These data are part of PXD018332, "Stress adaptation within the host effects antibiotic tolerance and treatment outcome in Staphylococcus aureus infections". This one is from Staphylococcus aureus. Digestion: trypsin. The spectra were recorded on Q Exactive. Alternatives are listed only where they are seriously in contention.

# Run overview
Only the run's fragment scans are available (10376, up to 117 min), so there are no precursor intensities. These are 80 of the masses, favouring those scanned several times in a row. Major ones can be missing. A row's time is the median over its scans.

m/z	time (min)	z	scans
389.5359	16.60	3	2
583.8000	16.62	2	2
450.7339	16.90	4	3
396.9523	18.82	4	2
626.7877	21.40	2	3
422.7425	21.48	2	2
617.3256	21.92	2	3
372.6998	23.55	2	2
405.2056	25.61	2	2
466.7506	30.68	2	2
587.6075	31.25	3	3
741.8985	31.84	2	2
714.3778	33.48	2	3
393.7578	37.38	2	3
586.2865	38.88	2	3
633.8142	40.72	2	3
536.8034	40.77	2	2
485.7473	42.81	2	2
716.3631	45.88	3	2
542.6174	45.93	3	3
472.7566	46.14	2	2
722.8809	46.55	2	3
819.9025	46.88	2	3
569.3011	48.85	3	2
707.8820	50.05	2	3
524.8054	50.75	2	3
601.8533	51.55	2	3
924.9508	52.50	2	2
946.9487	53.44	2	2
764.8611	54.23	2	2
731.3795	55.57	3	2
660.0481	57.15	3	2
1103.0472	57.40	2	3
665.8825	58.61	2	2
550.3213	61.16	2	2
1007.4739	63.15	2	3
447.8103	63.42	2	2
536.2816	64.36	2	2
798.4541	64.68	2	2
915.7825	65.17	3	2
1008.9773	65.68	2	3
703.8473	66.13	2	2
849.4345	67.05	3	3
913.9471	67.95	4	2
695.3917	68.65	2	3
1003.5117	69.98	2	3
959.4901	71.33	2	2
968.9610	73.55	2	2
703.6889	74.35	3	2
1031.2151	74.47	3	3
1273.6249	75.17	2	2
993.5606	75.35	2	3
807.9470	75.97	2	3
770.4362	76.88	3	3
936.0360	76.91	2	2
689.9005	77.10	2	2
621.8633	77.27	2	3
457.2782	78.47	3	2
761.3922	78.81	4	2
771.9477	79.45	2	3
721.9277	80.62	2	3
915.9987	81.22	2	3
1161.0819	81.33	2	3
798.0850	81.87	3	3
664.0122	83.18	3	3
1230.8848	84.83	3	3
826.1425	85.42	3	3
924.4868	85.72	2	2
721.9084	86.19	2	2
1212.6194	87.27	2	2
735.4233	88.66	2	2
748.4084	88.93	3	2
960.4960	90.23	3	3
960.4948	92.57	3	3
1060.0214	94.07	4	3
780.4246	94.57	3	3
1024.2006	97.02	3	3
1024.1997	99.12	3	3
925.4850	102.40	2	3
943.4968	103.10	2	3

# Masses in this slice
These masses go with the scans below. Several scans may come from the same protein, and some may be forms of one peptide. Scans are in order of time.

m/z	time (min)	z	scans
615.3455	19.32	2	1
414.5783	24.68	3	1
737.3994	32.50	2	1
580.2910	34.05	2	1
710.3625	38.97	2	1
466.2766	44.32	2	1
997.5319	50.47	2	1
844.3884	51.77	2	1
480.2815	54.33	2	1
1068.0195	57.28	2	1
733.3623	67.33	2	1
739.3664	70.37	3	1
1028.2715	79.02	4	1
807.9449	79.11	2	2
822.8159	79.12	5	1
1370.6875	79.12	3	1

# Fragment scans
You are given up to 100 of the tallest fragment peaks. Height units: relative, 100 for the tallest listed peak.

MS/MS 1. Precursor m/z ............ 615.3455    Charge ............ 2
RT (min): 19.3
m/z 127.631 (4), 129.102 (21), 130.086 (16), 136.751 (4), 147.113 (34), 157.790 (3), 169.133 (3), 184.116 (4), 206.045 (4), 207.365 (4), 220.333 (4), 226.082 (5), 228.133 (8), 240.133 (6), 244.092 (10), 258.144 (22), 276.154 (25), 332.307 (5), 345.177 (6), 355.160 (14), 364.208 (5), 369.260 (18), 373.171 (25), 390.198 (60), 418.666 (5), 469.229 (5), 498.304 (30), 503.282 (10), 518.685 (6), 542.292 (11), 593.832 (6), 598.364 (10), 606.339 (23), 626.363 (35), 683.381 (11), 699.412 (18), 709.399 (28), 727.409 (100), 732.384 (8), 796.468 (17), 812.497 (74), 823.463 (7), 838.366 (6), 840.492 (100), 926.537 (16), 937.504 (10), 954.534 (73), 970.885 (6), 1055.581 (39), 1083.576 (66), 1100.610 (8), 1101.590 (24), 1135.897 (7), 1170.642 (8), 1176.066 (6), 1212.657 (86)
Match: RVIEQTINEK - very strong, 99%
From: Acetyl-coenzyme A carboxylase carboxyl transferase subunit beta (accD, Q99TG2)
Labelled peaks: 129.102: y1-H2O; 130.086: y1-NH3; 147.113: y1; 226.082: internal NE-H2O; 228.133: internal IN; 244.092: internal NE; 258.144: y2-H2O; 276.154: y2; 364.208: b6++; 369.260: b3; 373.171: y3-NH3; 390.198: y3; 498.304: b4; 503.282: y4; 542.292: b9++; 598.364: a5; 606.339: precursor-H2O++; 626.363: b5; 699.412: a6; 709.399: b6-H2O; 727.409: b6; 732.384: y6; 812.497: a7; 823.463: b7-NH3; 840.492: b7; 926.537: a8; 937.504: b8-NH3; 954.534: b8; 1055.581: a9; 1083.576: b9

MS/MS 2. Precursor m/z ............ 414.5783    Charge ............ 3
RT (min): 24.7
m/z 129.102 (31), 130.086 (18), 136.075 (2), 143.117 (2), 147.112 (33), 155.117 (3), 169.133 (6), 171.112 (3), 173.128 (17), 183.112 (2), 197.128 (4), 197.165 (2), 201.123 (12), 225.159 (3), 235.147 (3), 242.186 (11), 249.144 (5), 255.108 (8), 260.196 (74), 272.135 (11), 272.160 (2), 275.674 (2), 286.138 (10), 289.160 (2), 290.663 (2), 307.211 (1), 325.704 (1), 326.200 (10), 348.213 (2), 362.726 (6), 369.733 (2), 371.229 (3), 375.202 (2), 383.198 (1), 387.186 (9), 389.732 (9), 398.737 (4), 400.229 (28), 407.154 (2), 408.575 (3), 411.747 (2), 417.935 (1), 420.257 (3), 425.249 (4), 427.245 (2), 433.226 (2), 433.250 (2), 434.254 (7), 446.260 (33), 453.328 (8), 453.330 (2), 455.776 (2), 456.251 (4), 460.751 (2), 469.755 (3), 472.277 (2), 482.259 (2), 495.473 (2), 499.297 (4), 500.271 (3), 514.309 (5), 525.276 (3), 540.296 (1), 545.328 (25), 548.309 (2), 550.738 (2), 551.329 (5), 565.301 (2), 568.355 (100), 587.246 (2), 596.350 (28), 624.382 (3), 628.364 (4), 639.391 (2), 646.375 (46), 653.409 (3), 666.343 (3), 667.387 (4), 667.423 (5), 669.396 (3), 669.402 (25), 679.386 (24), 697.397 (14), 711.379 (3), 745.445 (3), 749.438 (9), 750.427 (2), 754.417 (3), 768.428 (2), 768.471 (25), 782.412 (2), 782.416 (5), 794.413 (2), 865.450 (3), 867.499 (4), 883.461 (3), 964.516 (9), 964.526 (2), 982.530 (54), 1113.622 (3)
Match: DRKPVTVADLK - very strong, 99%
From: Formate--tetrahydrofolate ligase (fhs, Q99TD2)
Labelled peaks: 129.102: y1-H2O; 130.086: y1-NH3; 143.117: internal VA-CO; 147.112: y1; 169.133: internal PV-CO; 171.112: internal VA; 173.128: internal VT-CO; 183.112: internal VT-H2O; 197.128: internal PV; 201.123: internal VT; 242.186: y2-H2O; 249.144: b4++; 255.108: b2-NH3; 260.196: y2; 272.135: b2; 272.160: internal TVA; 286.138: internal VAD; 371.229: internal VTVA; 387.186: internal TVAD; 389.732: b7-H2O++; 398.737: b7++; 400.229: b3; 408.575: precursor-H2O+++; 425.249: b8-H2O++; 434.254: b8++; 446.260: y4; 545.328: y5; 548.309: b10++; 568.355: a5; 596.350: b5; 628.364: y6-H2O; 646.375: y6; 669.402: a6; 679.386: b6-H2O; 697.397: b6; 745.445: y7; 867.499: b8; 964.516: b9-H2O; 982.530: b9

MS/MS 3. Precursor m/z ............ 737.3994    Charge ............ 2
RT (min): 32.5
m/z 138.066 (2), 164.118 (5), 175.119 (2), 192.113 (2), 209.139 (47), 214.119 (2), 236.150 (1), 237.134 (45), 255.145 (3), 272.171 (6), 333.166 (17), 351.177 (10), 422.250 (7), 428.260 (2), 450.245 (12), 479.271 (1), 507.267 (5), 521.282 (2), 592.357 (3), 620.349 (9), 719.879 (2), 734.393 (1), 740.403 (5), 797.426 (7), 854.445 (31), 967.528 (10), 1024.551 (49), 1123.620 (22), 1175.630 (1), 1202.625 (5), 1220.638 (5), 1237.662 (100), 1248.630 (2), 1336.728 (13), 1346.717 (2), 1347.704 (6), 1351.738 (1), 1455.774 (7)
Match: HVNVGLGGPTNGVPR - very strong, 99%
From: Formate--tetrahydrofolate ligase (fhs, Q99TD2)
Labelled peaks: 175.119: y1; 209.139: a2; 214.119: internal VN; 237.134: b2; 255.145: y2-NH3; 272.171: y2; 333.166: b3-H2O; 351.177: b3; 422.250: a4; 428.260: y4; 450.245: b4; 479.271: a5; 507.267: b5; 592.357: a6; 620.349: b6; 734.393: b8; 740.403: y7; 797.426: y8; 854.445: y9; 967.528: y10; 1024.551: y11; 1123.620: y12; 1202.625: b13; 1220.638: y13-NH3; 1237.662: y13; 1336.728: y14

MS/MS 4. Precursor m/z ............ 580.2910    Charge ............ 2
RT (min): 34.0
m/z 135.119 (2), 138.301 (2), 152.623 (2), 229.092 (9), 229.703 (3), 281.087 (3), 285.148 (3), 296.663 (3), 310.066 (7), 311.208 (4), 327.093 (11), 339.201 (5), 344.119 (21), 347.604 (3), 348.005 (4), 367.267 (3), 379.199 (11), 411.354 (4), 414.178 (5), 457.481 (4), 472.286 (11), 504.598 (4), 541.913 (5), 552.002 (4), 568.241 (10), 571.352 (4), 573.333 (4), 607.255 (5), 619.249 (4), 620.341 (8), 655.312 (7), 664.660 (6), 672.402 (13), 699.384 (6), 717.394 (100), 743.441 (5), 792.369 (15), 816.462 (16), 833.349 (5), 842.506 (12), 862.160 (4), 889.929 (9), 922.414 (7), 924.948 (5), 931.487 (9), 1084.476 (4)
Match: NNDVPAGIMTK - very strong, 99%
From: Acetyl-coenzyme A carboxylase carboxyl transferase subunit beta (accD, Q99TG2)
Labelled peaks: 229.092: b2; 327.093: b3-NH3; 339.201: internal PAGI; 344.119: b3; 379.199: y3; 620.341: y6; 699.384: y7-H2O; 717.394: y7; 816.462: y8; 931.487: y9

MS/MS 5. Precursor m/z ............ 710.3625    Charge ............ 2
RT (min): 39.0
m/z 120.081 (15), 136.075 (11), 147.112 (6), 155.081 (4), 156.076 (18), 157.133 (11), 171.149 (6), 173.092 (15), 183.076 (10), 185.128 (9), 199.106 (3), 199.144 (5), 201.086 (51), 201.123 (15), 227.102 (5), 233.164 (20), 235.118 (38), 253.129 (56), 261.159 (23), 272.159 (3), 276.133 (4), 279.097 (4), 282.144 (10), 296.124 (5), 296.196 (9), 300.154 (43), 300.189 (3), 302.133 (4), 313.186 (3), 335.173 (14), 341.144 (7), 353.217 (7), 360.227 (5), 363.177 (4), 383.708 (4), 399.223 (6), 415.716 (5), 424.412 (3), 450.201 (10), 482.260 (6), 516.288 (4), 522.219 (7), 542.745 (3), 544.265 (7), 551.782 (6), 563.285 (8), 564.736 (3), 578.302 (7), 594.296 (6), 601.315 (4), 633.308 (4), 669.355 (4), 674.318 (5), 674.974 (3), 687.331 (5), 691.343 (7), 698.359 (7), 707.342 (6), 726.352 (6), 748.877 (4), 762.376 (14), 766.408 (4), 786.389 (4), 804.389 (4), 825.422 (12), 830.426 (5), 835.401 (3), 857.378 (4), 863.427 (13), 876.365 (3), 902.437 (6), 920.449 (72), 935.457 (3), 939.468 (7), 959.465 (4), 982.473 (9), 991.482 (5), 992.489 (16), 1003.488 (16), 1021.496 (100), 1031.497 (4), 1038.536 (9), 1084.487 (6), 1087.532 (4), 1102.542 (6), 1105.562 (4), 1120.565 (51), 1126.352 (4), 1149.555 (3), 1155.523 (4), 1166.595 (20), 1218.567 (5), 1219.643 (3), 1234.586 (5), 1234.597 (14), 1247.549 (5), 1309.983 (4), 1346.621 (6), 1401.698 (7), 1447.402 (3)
Match: EAVVTGTAQLDGMK - very strong, 99%
From: Acetyl-coenzyme A carboxylase carboxyl transferase subunit beta (accD, Q99TG2)
Labelled peaks: 147.112: y1; 171.149: internal VV-CO; 173.092: a2; 183.076: b2-H2O; 199.144: internal VV; 201.086: b2; 201.123: internal VT; 272.159: a3; 282.144: b3-H2O; 300.154: b3; 300.189: internal VVT; 313.186: internal AQL; 335.173: y3; 399.223: b4; 450.201: y4; 482.260: b5-H2O; 551.782: y11-H2O++; 563.285: y5; 601.315: y12-H2O++; 674.318: y6-NH3; 691.343: y6; 762.376: y7; 863.427: y8; 902.437: y9-H2O; 920.449: y9; 1003.488: y10-H2O; 1021.496: y10; 1120.565: y11; 1219.643: y12

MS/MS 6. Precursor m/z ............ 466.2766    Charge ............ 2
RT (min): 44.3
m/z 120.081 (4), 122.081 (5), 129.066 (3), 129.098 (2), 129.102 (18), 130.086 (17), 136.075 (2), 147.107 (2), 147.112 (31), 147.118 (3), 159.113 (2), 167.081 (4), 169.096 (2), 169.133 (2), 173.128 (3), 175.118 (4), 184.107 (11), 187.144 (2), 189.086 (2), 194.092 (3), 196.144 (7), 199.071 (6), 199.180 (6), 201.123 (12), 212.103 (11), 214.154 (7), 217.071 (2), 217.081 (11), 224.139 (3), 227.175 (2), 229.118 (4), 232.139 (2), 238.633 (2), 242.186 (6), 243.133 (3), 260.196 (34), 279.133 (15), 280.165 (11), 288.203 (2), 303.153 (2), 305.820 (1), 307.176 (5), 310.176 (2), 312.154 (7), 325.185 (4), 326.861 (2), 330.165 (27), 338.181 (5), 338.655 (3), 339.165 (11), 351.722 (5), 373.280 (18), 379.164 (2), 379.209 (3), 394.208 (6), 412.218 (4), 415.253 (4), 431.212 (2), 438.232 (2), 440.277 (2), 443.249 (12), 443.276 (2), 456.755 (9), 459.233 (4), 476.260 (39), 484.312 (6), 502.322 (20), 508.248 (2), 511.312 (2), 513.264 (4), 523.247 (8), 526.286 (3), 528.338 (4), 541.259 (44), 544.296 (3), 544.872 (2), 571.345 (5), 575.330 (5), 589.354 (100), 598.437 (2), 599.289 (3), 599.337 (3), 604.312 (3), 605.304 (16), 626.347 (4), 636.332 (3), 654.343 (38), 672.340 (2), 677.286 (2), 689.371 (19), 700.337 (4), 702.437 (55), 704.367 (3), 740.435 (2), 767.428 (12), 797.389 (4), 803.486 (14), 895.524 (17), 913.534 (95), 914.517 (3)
Match: QTLSEILK - very strong, 99%
From: Acetyl-coenzyme A carboxylase carboxyl transferase subunit beta (accD, Q99TG2)
Labelled peaks: 129.102: y1-H2O; 130.086: y1-NH3; 147.112: y1; 173.128: internal LS-CO; 189.086: internal SE-CO; 199.071: internal SE-H2O; 199.180: internal IL-CO; 201.123: internal LS; 212.103: b2-H2O; 217.081: internal SE; 227.175: internal IL; 242.186: y2-H2O; 243.133: internal EI; 260.196: y2; 312.154: internal LSE-H2O; 325.185: b3-H2O; 330.165: internal LSE; 351.722: y6++; 373.280: y3; 412.218: b4-H2O; 431.212: internal TLSE; 443.249: internal LSEI; 484.312: y4-H2O; 502.322: y4; 541.259: b5-H2O; 571.345: y5-H2O; 589.354: y5; 654.343: b6-H2O; 702.437: y6; 767.428: b7-H2O; 803.486: y7
Likely co-fragmented peptide: QINVPGFR, charge 2, m/z 465.76; its peaks: 175.118: y1; 379.209: y3; 476.260: y4; 575.330: y5; 689.371: y6

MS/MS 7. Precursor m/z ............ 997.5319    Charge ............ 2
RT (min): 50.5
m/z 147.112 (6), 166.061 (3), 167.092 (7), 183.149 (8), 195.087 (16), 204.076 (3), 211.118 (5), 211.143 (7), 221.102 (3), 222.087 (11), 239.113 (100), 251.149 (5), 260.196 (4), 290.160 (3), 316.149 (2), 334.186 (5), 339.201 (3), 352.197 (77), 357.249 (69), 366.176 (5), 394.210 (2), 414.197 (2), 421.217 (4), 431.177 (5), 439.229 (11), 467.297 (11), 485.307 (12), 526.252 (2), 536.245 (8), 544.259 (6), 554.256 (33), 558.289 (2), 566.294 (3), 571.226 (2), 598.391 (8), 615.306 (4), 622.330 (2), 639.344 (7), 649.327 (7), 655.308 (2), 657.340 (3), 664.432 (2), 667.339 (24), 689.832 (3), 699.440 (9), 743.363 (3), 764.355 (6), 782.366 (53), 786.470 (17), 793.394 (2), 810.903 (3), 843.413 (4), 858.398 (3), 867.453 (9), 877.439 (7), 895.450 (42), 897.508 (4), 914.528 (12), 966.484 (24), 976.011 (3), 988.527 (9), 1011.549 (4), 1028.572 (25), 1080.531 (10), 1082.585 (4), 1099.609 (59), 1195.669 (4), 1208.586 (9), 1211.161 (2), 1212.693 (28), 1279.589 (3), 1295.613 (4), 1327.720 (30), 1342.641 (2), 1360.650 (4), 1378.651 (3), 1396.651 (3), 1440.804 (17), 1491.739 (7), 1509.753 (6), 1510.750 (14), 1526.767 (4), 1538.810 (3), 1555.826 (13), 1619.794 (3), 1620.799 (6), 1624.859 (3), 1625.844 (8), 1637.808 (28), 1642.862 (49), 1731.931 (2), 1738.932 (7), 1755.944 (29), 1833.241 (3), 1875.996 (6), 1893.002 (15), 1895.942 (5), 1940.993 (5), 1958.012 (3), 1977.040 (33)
Match: THLSDLDIANQSTLQPIK - very strong, 99%
From: Formate--tetrahydrofolate ligase (fhs, Q99TD2)
Labelled peaks: 147.112: y1; 183.149: internal PI-CO; 211.118: a2; 211.143: internal PI; 221.102: b2-H2O; 239.113: b2; 251.149: internal HL; 260.196: y2; 316.149: internal LSD; 334.186: b3-H2O; 339.201: internal LQP; 352.197: b3; 357.249: y3; 414.197: internal DIAN; 421.217: b4-H2O; 431.177: internal SDLD; 439.229: b4; 467.297: y4-H2O; 485.307: y4; 536.245: b5-H2O; 554.256: b5; 598.391: y5; 639.344: a6; 649.327: b6-H2O; 667.339: b6; 689.832: b13-H2O++; 699.440: y6; 764.355: b7-H2O; 782.366: b7; 786.470: y7; 810.903: b15-NH3++; 867.453: a8; 877.439: b8-H2O; 895.450: b8; 897.508: y8-NH3; 914.528: y8; 966.484: b9; 988.527: precursor-H2O++; 1011.549: y9-NH3; 1028.572: y9; 1080.531: b10; 1082.585: y10-NH3; 1099.609: y10; 1195.669: y11-NH3; 1208.586: b11; 1212.693: y11; 1295.613: b12; 1327.720: y12; 1378.651: b13-H2O; 1440.804: y13; 1491.739: b14-H2O; 1509.753: b14; 1538.810: y14-NH3; 1555.826: y14; 1619.794: b15-H2O; 1624.859: y15-H2O; 1625.844: y15-NH3; 1637.808: b15; 1642.862: y15; 1738.932: y16-NH3; 1755.944: y16; 1893.002: y17

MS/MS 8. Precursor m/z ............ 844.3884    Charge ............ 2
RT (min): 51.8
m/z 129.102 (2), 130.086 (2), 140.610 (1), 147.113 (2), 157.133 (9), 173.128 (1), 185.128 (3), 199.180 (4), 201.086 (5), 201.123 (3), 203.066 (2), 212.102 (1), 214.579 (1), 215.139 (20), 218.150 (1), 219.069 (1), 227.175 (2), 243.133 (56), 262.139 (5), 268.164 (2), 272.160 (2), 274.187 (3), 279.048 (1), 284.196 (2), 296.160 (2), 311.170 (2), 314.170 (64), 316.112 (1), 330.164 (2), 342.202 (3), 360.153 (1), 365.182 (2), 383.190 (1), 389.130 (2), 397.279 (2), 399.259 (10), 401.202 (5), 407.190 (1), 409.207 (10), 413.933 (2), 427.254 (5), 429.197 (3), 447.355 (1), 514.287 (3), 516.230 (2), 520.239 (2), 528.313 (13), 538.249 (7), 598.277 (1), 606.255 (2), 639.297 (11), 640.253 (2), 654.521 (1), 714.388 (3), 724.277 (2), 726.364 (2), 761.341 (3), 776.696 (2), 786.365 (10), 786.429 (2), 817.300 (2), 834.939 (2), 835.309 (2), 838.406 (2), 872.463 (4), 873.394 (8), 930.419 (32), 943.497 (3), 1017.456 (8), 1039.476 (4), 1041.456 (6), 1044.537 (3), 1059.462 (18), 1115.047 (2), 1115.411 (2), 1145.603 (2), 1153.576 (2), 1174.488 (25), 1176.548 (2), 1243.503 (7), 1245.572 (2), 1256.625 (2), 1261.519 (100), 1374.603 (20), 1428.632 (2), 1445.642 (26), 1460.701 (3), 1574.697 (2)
Match: IEAISDEGSFTEFDK - very strong, 99%
From: Acetyl-coenzyme A carboxylase carboxyl transferase subunit beta (accD, Q99TG2)
Labelled peaks: 129.102: y1-H2O; 130.086: y1-NH3; 147.113: y1; 157.133: internal AI-CO; 173.128: internal IS-CO; 185.128: internal AI; 201.086: internal EA; 201.123: internal IS; 203.066: internal SD; 215.139: a2; 243.133: b2; 262.139: y2; 272.160: internal AIS; 296.160: b3-H2O; 314.170: b3; 389.130: internal SDEG; 399.259: a4; 401.202: internal EAIS; 409.207: y3; 427.254: b4; 514.287: b5; 520.239: y4-H2O; 538.249: y4; 639.297: y5; 786.365: y6; 873.394: y7; 930.419: y8; 1041.456: y9-H2O; 1059.462: y9; 1174.488: y10; 1243.503: y11-H2O; 1261.519: y11; 1374.603: y12; 1445.642: y13

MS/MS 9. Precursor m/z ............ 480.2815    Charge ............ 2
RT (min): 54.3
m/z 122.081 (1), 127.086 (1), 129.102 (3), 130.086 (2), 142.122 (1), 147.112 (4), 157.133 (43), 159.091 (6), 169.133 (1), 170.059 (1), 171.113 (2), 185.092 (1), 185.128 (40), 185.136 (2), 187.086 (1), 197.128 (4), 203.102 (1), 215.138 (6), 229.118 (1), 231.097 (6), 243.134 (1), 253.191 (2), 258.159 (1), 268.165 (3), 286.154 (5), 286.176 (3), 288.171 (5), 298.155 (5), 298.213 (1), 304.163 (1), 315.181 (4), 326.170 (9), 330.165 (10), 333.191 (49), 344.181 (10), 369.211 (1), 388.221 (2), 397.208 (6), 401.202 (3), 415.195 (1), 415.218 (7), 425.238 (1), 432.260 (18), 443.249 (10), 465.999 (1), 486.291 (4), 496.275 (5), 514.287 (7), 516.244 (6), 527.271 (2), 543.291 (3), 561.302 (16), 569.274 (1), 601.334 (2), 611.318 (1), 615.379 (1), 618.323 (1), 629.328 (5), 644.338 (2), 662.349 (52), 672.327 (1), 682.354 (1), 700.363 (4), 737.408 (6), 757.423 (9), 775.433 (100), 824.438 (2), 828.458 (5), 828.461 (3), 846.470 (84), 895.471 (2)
Match: IALTEVWK - very strong, 99%
From: a variant or close relative of Formate--tetrahydrofolate ligase (fhs, Q99TD2)
Labelled peaks: 129.102: y1-H2O; 130.086: y1-NH3; 147.112: y1; 157.133: a2; 159.091: imm(W); 185.128: b2; 197.128: internal LT-H2O; 203.102: internal TE-CO; 215.138: internal LT; 229.118: internal EV; 231.097: internal TE; 258.159: internal VW-CO; 268.165: internal ALT-H2O; 286.154: internal VW; 286.176: internal ALT; 298.213: b3; 315.181: y2-H2O; 326.170: internal LTE-H2O; 330.165: internal TEV; 333.191: y2; 344.181: internal LTE; 388.221: y6++; 415.195: internal EVW; 415.218: internal ALTE; 432.260: y3; 443.249: internal LTEV; 516.244: internal TEVW; 543.291: y4-H2O; 561.302: y4; 644.338: y5-H2O; 662.349: y5; 757.423: y6-H2O; 775.433: y6; 828.461: y7-H2O; 846.470: y7
Likely co-fragmented peptide: VAIEMASPLGWHK, charge 3, m/z 480.25; its peaks: 171.113: b2; 527.271: y4; 737.408: y6; 824.438: y7; 895.471: y8

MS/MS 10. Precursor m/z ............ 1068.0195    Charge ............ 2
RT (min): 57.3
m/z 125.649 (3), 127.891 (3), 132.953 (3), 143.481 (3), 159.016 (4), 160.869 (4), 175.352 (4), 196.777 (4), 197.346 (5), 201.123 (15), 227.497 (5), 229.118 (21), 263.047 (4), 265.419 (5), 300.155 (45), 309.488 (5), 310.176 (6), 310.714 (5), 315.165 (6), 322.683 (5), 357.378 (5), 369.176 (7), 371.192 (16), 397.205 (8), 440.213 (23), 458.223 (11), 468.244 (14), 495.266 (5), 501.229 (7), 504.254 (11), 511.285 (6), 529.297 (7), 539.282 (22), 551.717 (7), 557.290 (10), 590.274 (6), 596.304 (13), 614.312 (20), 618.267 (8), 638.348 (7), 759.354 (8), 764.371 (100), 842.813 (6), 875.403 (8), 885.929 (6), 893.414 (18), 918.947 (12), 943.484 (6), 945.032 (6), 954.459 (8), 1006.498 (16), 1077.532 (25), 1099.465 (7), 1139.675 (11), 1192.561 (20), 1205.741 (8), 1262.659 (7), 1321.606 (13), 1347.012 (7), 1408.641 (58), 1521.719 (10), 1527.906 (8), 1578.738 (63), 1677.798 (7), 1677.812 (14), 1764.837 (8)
Match: DIAASVGISEDALEPYGHYK - very strong, 99%
From: Formate--tetrahydrofolate ligase (fhs, Q99TD2)
Labelled peaks: 201.123: a2; 229.118: b2; 300.155: b3; 310.176: y2; 315.165: internal ASVG; 371.192: b4; 440.213: b5-H2O; 458.223: b5; 504.254: y4; 529.297: a6; 539.282: b6-H2O; 557.290: b6; 596.304: b7-H2O; 614.312: b7; 618.267: internal PYGHY; 764.371: y6; 875.403: y7-H2O; 893.414: y7; 1006.498: y8; 1077.532: y9; 1192.561: y10; 1321.606: y11; 1408.641: y12; 1521.719: y13; 1578.738: y14; 1677.812: y15; 1764.837: y16

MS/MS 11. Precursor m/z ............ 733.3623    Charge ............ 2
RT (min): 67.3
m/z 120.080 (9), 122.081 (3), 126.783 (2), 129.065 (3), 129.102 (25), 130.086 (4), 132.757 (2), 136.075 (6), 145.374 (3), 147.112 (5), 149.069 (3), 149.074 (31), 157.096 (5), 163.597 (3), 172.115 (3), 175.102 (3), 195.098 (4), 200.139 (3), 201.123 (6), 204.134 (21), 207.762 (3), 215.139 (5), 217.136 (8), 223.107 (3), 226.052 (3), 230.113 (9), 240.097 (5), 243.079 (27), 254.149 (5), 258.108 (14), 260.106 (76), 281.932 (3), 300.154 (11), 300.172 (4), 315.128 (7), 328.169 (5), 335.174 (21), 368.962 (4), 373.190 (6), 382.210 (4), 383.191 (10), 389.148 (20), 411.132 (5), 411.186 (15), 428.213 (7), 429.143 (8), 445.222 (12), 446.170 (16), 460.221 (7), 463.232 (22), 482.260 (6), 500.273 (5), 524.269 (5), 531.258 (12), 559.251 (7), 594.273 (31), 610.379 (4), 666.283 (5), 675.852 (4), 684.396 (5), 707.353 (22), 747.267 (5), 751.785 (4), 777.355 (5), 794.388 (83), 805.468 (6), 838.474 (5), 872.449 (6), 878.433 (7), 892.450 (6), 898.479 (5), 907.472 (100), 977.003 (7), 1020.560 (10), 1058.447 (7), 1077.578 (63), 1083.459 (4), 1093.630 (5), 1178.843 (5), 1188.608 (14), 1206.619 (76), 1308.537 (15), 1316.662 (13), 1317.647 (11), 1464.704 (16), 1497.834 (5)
Match: MQEGIISLMQMGK - very strong, 99%
From: Acetyl-coenzyme A carboxylase carboxyl transferase subunit beta (accD, Q99TG2)
Labelled peaks: 129.102: y1-H2O; 130.086: y1-NH3; 147.112: y1; 201.123: internal IS; 204.134: y2; 230.113: internal QE-CO; 240.097: internal QE-H2O; 243.079: b2-NH3; 258.108: internal QE; 260.106: b2; 300.154: internal EGI; 315.128: internal QEG; 335.174: y3; 373.190: internal LMQ; 389.148: b3; 428.213: internal QEGI; 429.143: b4-NH3; 445.222: y4-H2O; 446.170: b4; 460.221: internal SLMQ; 463.232: y4; 531.258: a5; 559.251: b5; 594.273: y5; 707.353: y6; 777.355: y7-NH3; 794.388: y7; 872.449: b8; 907.472: y8; 1020.560: y9; 1077.578: y10; 1188.608: y11-H2O; 1206.619: y11; 1316.662: y12-H2O; 1317.647: y12-NH3

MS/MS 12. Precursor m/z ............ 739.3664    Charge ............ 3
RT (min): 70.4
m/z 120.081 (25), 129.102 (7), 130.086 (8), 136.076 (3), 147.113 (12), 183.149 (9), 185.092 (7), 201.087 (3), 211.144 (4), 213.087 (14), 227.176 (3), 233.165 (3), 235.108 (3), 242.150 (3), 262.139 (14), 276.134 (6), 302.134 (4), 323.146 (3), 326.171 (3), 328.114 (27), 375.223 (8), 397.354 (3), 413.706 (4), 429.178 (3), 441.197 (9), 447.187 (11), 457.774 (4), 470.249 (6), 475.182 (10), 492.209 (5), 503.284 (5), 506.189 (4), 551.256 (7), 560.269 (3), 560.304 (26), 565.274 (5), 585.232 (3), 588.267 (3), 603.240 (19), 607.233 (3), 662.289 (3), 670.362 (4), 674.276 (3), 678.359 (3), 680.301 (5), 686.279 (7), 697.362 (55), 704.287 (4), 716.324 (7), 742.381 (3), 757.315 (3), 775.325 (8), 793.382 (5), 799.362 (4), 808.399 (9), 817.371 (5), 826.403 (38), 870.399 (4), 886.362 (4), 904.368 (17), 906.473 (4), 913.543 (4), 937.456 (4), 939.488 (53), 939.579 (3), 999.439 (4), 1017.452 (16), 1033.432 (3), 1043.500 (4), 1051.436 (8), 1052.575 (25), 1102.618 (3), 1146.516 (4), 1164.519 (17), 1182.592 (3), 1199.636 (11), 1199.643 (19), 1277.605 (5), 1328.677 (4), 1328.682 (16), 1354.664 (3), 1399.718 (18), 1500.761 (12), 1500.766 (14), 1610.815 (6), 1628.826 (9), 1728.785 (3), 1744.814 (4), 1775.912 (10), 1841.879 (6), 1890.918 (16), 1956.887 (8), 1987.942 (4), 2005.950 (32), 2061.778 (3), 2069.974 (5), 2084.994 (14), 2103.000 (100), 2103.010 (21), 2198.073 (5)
Match: LPDDFQTAEFLLEHGQLDK - very strong, 99%
From: Acetyl-coenzyme A carboxylase carboxyl transferase subunit beta (accD, Q99TG2)
Labelled peaks: 120.081: imm(F); 129.102: y1-H2O; 130.086: y1-NH3; 147.113: y1; 183.149: a2; 185.092: internal PD-CO; 201.087: internal AE; 211.144: b2; 213.087: internal PD; 227.176: internal LL; 242.150: internal QL; 262.139: y2; 276.134: internal FQ; 302.134: internal TAE; 323.146: internal HGQ; 326.171: b3; 328.114: internal PDD; 375.223: y3; 413.706: y7++; 441.197: b4; 470.249: y8++; 475.182: internal PDDF; 492.209: internal DFQT; 503.284: y4; 506.189: internal DDFQ; 560.269: a5; 560.304: y5; 588.267: b5; 603.240: internal PDDFQ; 697.362: y6; 704.287: internal PDDFQT; 716.324: b6; 742.381: y13-NH3++; 799.362: b7-H2O; 808.399: y7-H2O; 817.371: b7; 826.403: y7; 870.399: b8-H2O; 937.456: y16-NH3++; 939.488: y8; 999.439: b9-H2O; 1017.452: b9; 1043.500: y18-NH3++; 1052.575: y9; 1146.516: b10-H2O; 1164.519: b10; 1199.643: y10; 1277.605: b11; 1328.682: y11; 1399.718: y12; 1500.766: y13; 1610.815: y14-H2O; 1628.826: y14; 1841.879: b16; 1890.918: y16; 1987.942: y17-H2O; 2005.950: y17; 2069.974: b18; 2084.994: y18-H2O; 2103.000: y18

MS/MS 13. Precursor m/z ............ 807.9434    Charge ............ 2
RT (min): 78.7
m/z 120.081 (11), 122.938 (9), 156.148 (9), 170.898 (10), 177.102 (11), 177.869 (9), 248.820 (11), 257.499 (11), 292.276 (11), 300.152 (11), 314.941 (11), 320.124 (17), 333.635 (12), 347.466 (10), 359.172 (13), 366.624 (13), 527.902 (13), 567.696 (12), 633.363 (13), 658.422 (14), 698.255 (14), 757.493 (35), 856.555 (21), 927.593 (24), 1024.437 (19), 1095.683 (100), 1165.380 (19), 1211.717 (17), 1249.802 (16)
Match: EAGFDPAAVVVVATIR - strong, 90%
From: a variant or close relative of Formate--tetrahydrofolate ligase (fhs, Q99TD2)
Labelled peaks: 120.081: imm(F); 320.124: internal GFD; 658.422: y6; 757.493: y7; 856.555: y8; 927.593: y9; 1095.683: y11

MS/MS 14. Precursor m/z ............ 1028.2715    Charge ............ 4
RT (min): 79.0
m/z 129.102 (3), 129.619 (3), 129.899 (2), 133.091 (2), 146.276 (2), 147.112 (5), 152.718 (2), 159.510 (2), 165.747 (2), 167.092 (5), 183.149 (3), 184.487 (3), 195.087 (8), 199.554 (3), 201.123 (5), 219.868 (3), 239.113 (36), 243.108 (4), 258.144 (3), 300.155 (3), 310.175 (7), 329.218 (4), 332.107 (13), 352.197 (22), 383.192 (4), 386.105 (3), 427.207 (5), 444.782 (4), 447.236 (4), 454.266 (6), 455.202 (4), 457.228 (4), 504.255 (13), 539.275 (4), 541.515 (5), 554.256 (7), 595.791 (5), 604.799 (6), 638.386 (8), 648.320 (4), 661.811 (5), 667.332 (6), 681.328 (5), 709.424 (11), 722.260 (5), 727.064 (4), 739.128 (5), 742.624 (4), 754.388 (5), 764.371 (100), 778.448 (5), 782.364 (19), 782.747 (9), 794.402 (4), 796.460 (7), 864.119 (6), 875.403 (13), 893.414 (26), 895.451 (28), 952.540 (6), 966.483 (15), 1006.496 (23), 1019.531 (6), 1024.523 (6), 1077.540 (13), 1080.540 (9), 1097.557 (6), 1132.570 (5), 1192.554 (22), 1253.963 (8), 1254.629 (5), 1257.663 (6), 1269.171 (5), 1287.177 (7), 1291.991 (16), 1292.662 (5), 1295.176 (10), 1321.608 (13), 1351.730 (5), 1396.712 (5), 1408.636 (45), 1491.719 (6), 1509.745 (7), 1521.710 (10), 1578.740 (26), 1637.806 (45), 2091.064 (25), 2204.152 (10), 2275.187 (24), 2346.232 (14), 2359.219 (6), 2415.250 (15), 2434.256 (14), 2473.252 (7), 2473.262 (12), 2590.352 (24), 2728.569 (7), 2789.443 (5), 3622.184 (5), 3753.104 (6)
Against scan 10, this peptide measures about 1975.03 Da heavier. The peaks in common include that scan's y7, y8, y9, y10, y11, y12, y13 and y14. Shifted by that mass: scan 10's b2 to 2204.152 (b20 here), b3 to 2275.187 (b21 here), b4 to 2346.232 (b22 here).
Match: THLSDLDIANQSTLQPIKDIAASVGISEDALEPYGHYK - very strong, 99%
From: Formate--tetrahydrofolate ligase (fhs, Q99TD2)
Labelled peaks: 129.102: y1-H2O; 147.112: y1; 167.092: internal GH-CO; 195.087: internal GH; 201.123: internal LS; 239.113: b2; 243.108: internal NQ; 258.144: internal ASV; 300.155: internal DIA; 310.175: y2; 332.107: internal SED; 352.197: b3; 447.236: y3; 454.266: internal PIKD; 455.202: internal PYGH; 457.228: internal DLDI; 504.255: y4; 539.275: y9++; 554.256: b5; 595.791: b11-H2O++; 604.799: b11++; 638.386: internal PIKDIA; 648.320: b12++; 667.332: b6; 764.371: y6; 782.364: b7; 782.747: b22+++; 875.403: y7-H2O; 893.414: y7; 895.451: b8; 966.483: b9; 1006.496: y8; 1077.540: y9; 1080.540: b10; 1192.554: y10; 1257.663: b24-H2O++; 1292.662: y24-NH3++; 1295.176: b25++; 1321.608: y11; 1351.730: b26++; 1408.636: y12; 1491.719: b14-H2O; 1509.745: b14; 1521.710: y13; 1578.740: y14; 1637.806: b15; 2091.064: b19; 2204.152: b20; 2275.187: b21; 2346.232: b22; 2415.250: b23-H2O; 2473.262: y23; 2789.443: b27

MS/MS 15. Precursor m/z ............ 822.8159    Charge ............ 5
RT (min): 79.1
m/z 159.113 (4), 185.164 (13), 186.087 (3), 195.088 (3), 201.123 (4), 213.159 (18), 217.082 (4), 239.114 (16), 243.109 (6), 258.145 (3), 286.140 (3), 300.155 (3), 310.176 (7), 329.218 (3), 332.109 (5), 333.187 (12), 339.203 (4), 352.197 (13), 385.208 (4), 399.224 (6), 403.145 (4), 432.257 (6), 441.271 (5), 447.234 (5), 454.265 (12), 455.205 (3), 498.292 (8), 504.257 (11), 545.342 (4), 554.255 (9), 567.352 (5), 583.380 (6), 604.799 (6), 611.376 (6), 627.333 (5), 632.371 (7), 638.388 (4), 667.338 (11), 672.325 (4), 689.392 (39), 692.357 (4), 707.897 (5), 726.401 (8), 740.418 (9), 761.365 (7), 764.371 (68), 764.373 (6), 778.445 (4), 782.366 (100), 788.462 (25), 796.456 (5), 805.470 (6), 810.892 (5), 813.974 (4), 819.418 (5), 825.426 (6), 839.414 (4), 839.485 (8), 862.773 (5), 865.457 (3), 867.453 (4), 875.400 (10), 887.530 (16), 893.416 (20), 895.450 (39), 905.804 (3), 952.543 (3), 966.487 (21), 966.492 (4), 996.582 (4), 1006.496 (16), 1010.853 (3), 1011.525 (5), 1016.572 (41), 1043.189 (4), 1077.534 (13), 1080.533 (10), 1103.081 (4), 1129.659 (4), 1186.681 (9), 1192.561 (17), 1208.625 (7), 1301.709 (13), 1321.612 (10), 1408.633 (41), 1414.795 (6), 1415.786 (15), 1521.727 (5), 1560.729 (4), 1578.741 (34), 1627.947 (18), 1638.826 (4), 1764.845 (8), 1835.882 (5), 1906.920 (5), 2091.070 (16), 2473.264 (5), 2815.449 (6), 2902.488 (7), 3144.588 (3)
The same neutral mass as scan 14, at another charge and at about the same time. The peaks in common include scan 14's y8, y9, y10, y11, y12, y13, y14 and y23.
Match: THLSDLDIANQSTLQPIKDIAASVGISEDALEPYGHYK - very strong, 99%
From: Formate--tetrahydrofolate ligase (fhs, Q99TD2)
Labelled peaks: 186.087: internal AN; 195.088: internal GH; 201.123: internal LS; 217.082: internal SE; 239.114: b2; 243.109: internal NQ; 258.145: internal ASV; 300.155: internal DIA; 310.176: y2; 332.109: internal SED; 339.203: internal LQP; 352.197: b3; 403.145: internal SEDA; 447.234: y3; 454.265: internal PIKD; 455.205: internal PYGH; 504.257: y4; 554.255: b5; 567.352: internal PIKDI; 604.799: b11++; 638.388: internal PIKDIA; 667.338: b6; 761.365: y13++; 764.373: y6; 782.366: b7; 810.892: b15-NH3++; 839.414: y15++; 867.453: a8; 875.400: y7-H2O; 893.416: y7; 895.450: b8; 966.487: b9; 1006.496: y8; 1010.853: y28+++; 1077.534: y9; 1080.533: b10; 1192.561: y10; 1208.625: b23-NH3++; 1321.612: y11; 1408.633: y12; 1521.727: y13; 1560.729: y14-H2O; 1578.741: y14; 1764.845: y16; 1835.882: y17; 1906.920: y18; 2091.070: b19; 2473.264: y23; 2815.449: y26; 2902.488: y27; 3144.588: y29

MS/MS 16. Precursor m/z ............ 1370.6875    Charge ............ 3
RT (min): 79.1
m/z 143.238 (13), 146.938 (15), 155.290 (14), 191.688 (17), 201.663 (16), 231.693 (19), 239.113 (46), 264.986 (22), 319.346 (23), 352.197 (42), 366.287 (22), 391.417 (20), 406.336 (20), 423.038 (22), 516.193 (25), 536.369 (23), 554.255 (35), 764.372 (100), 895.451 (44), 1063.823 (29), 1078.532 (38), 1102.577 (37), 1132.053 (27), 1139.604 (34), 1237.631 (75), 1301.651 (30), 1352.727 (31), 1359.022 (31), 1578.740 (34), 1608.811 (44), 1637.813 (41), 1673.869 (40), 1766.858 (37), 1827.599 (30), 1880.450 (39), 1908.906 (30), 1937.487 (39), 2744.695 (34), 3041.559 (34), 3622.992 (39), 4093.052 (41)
Same neutral mass as scan 15, at another charge and at about the same time. Shared peaks include scan 15's b2, b3, b5, b8, y6 and y14.
Match: THLSDLDIANQSTLQPIKDIAASVGISEDALEPYGHYK - weak, 60%; something else - weak, 40%
From: Formate--tetrahydrofolate ligase (fhs, Q99TD2), if the peptide is right
Labelled peaks: 239.113: b2; 352.197: b3; 554.255: b5; 764.372: y6; 895.451: b8; 1102.577: b20++; 1578.740: y14; 1637.813: b15

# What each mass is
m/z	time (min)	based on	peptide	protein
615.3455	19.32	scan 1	RVIEQTINEK	accD
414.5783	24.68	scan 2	DRKPVTVADLK	fhs
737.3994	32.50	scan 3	HVNVGLGGPTNGVPR	fhs
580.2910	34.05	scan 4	NNDVPAGIMTK	accD
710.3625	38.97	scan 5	EAVVTGTAQLDGMK	accD
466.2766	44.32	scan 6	QTLSEILK	accD
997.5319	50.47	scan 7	THLSDLDIANQSTLQPIK	fhs
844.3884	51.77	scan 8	IEAISDEGSFTEFDK	accD
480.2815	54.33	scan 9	IALTEVWK	a variant or close relative of fhs
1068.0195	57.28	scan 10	DIAASVGISEDALEPYGHYK	fhs
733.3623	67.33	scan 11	MQEGIISLMQMGK	accD
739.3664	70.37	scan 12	LPDDFQTAEFLLEHGQLDK	accD
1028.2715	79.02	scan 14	THLSDLDIANQSTLQPIKDIAASVGISEDALEPYGHYK	fhs
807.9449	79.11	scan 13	EAGFDPAAVVVVATIR	a variant or close relative of fhs
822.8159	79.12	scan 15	THLSDLDIANQSTLQPIKDIAASVGISEDALEPYGHYK	fhs
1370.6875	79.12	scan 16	THLSDLDIANQSTLQPIKDIAASVGISEDALEPYGHYK (uncertain)	fhs, if the peptide is right

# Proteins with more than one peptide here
- Scans 1, 4, 5, 6, 8, 11 and 12: 7 peptides of Acetyl-coenzyme A carboxylase carboxyl transferase subunit beta (accD, Q99TG2). These scans cover residues 22-32, 67-81, 109-122, 170-182, 234-262 and 271-278 of its 285 residues.
- Scans 2, 3, 7, 9, 10, 13, 14 and 15: 7 peptides of Formate--tetrahydrofolate ligase (fhs, Q99TD2) or of its close relatives. Scan 16 may belong here too.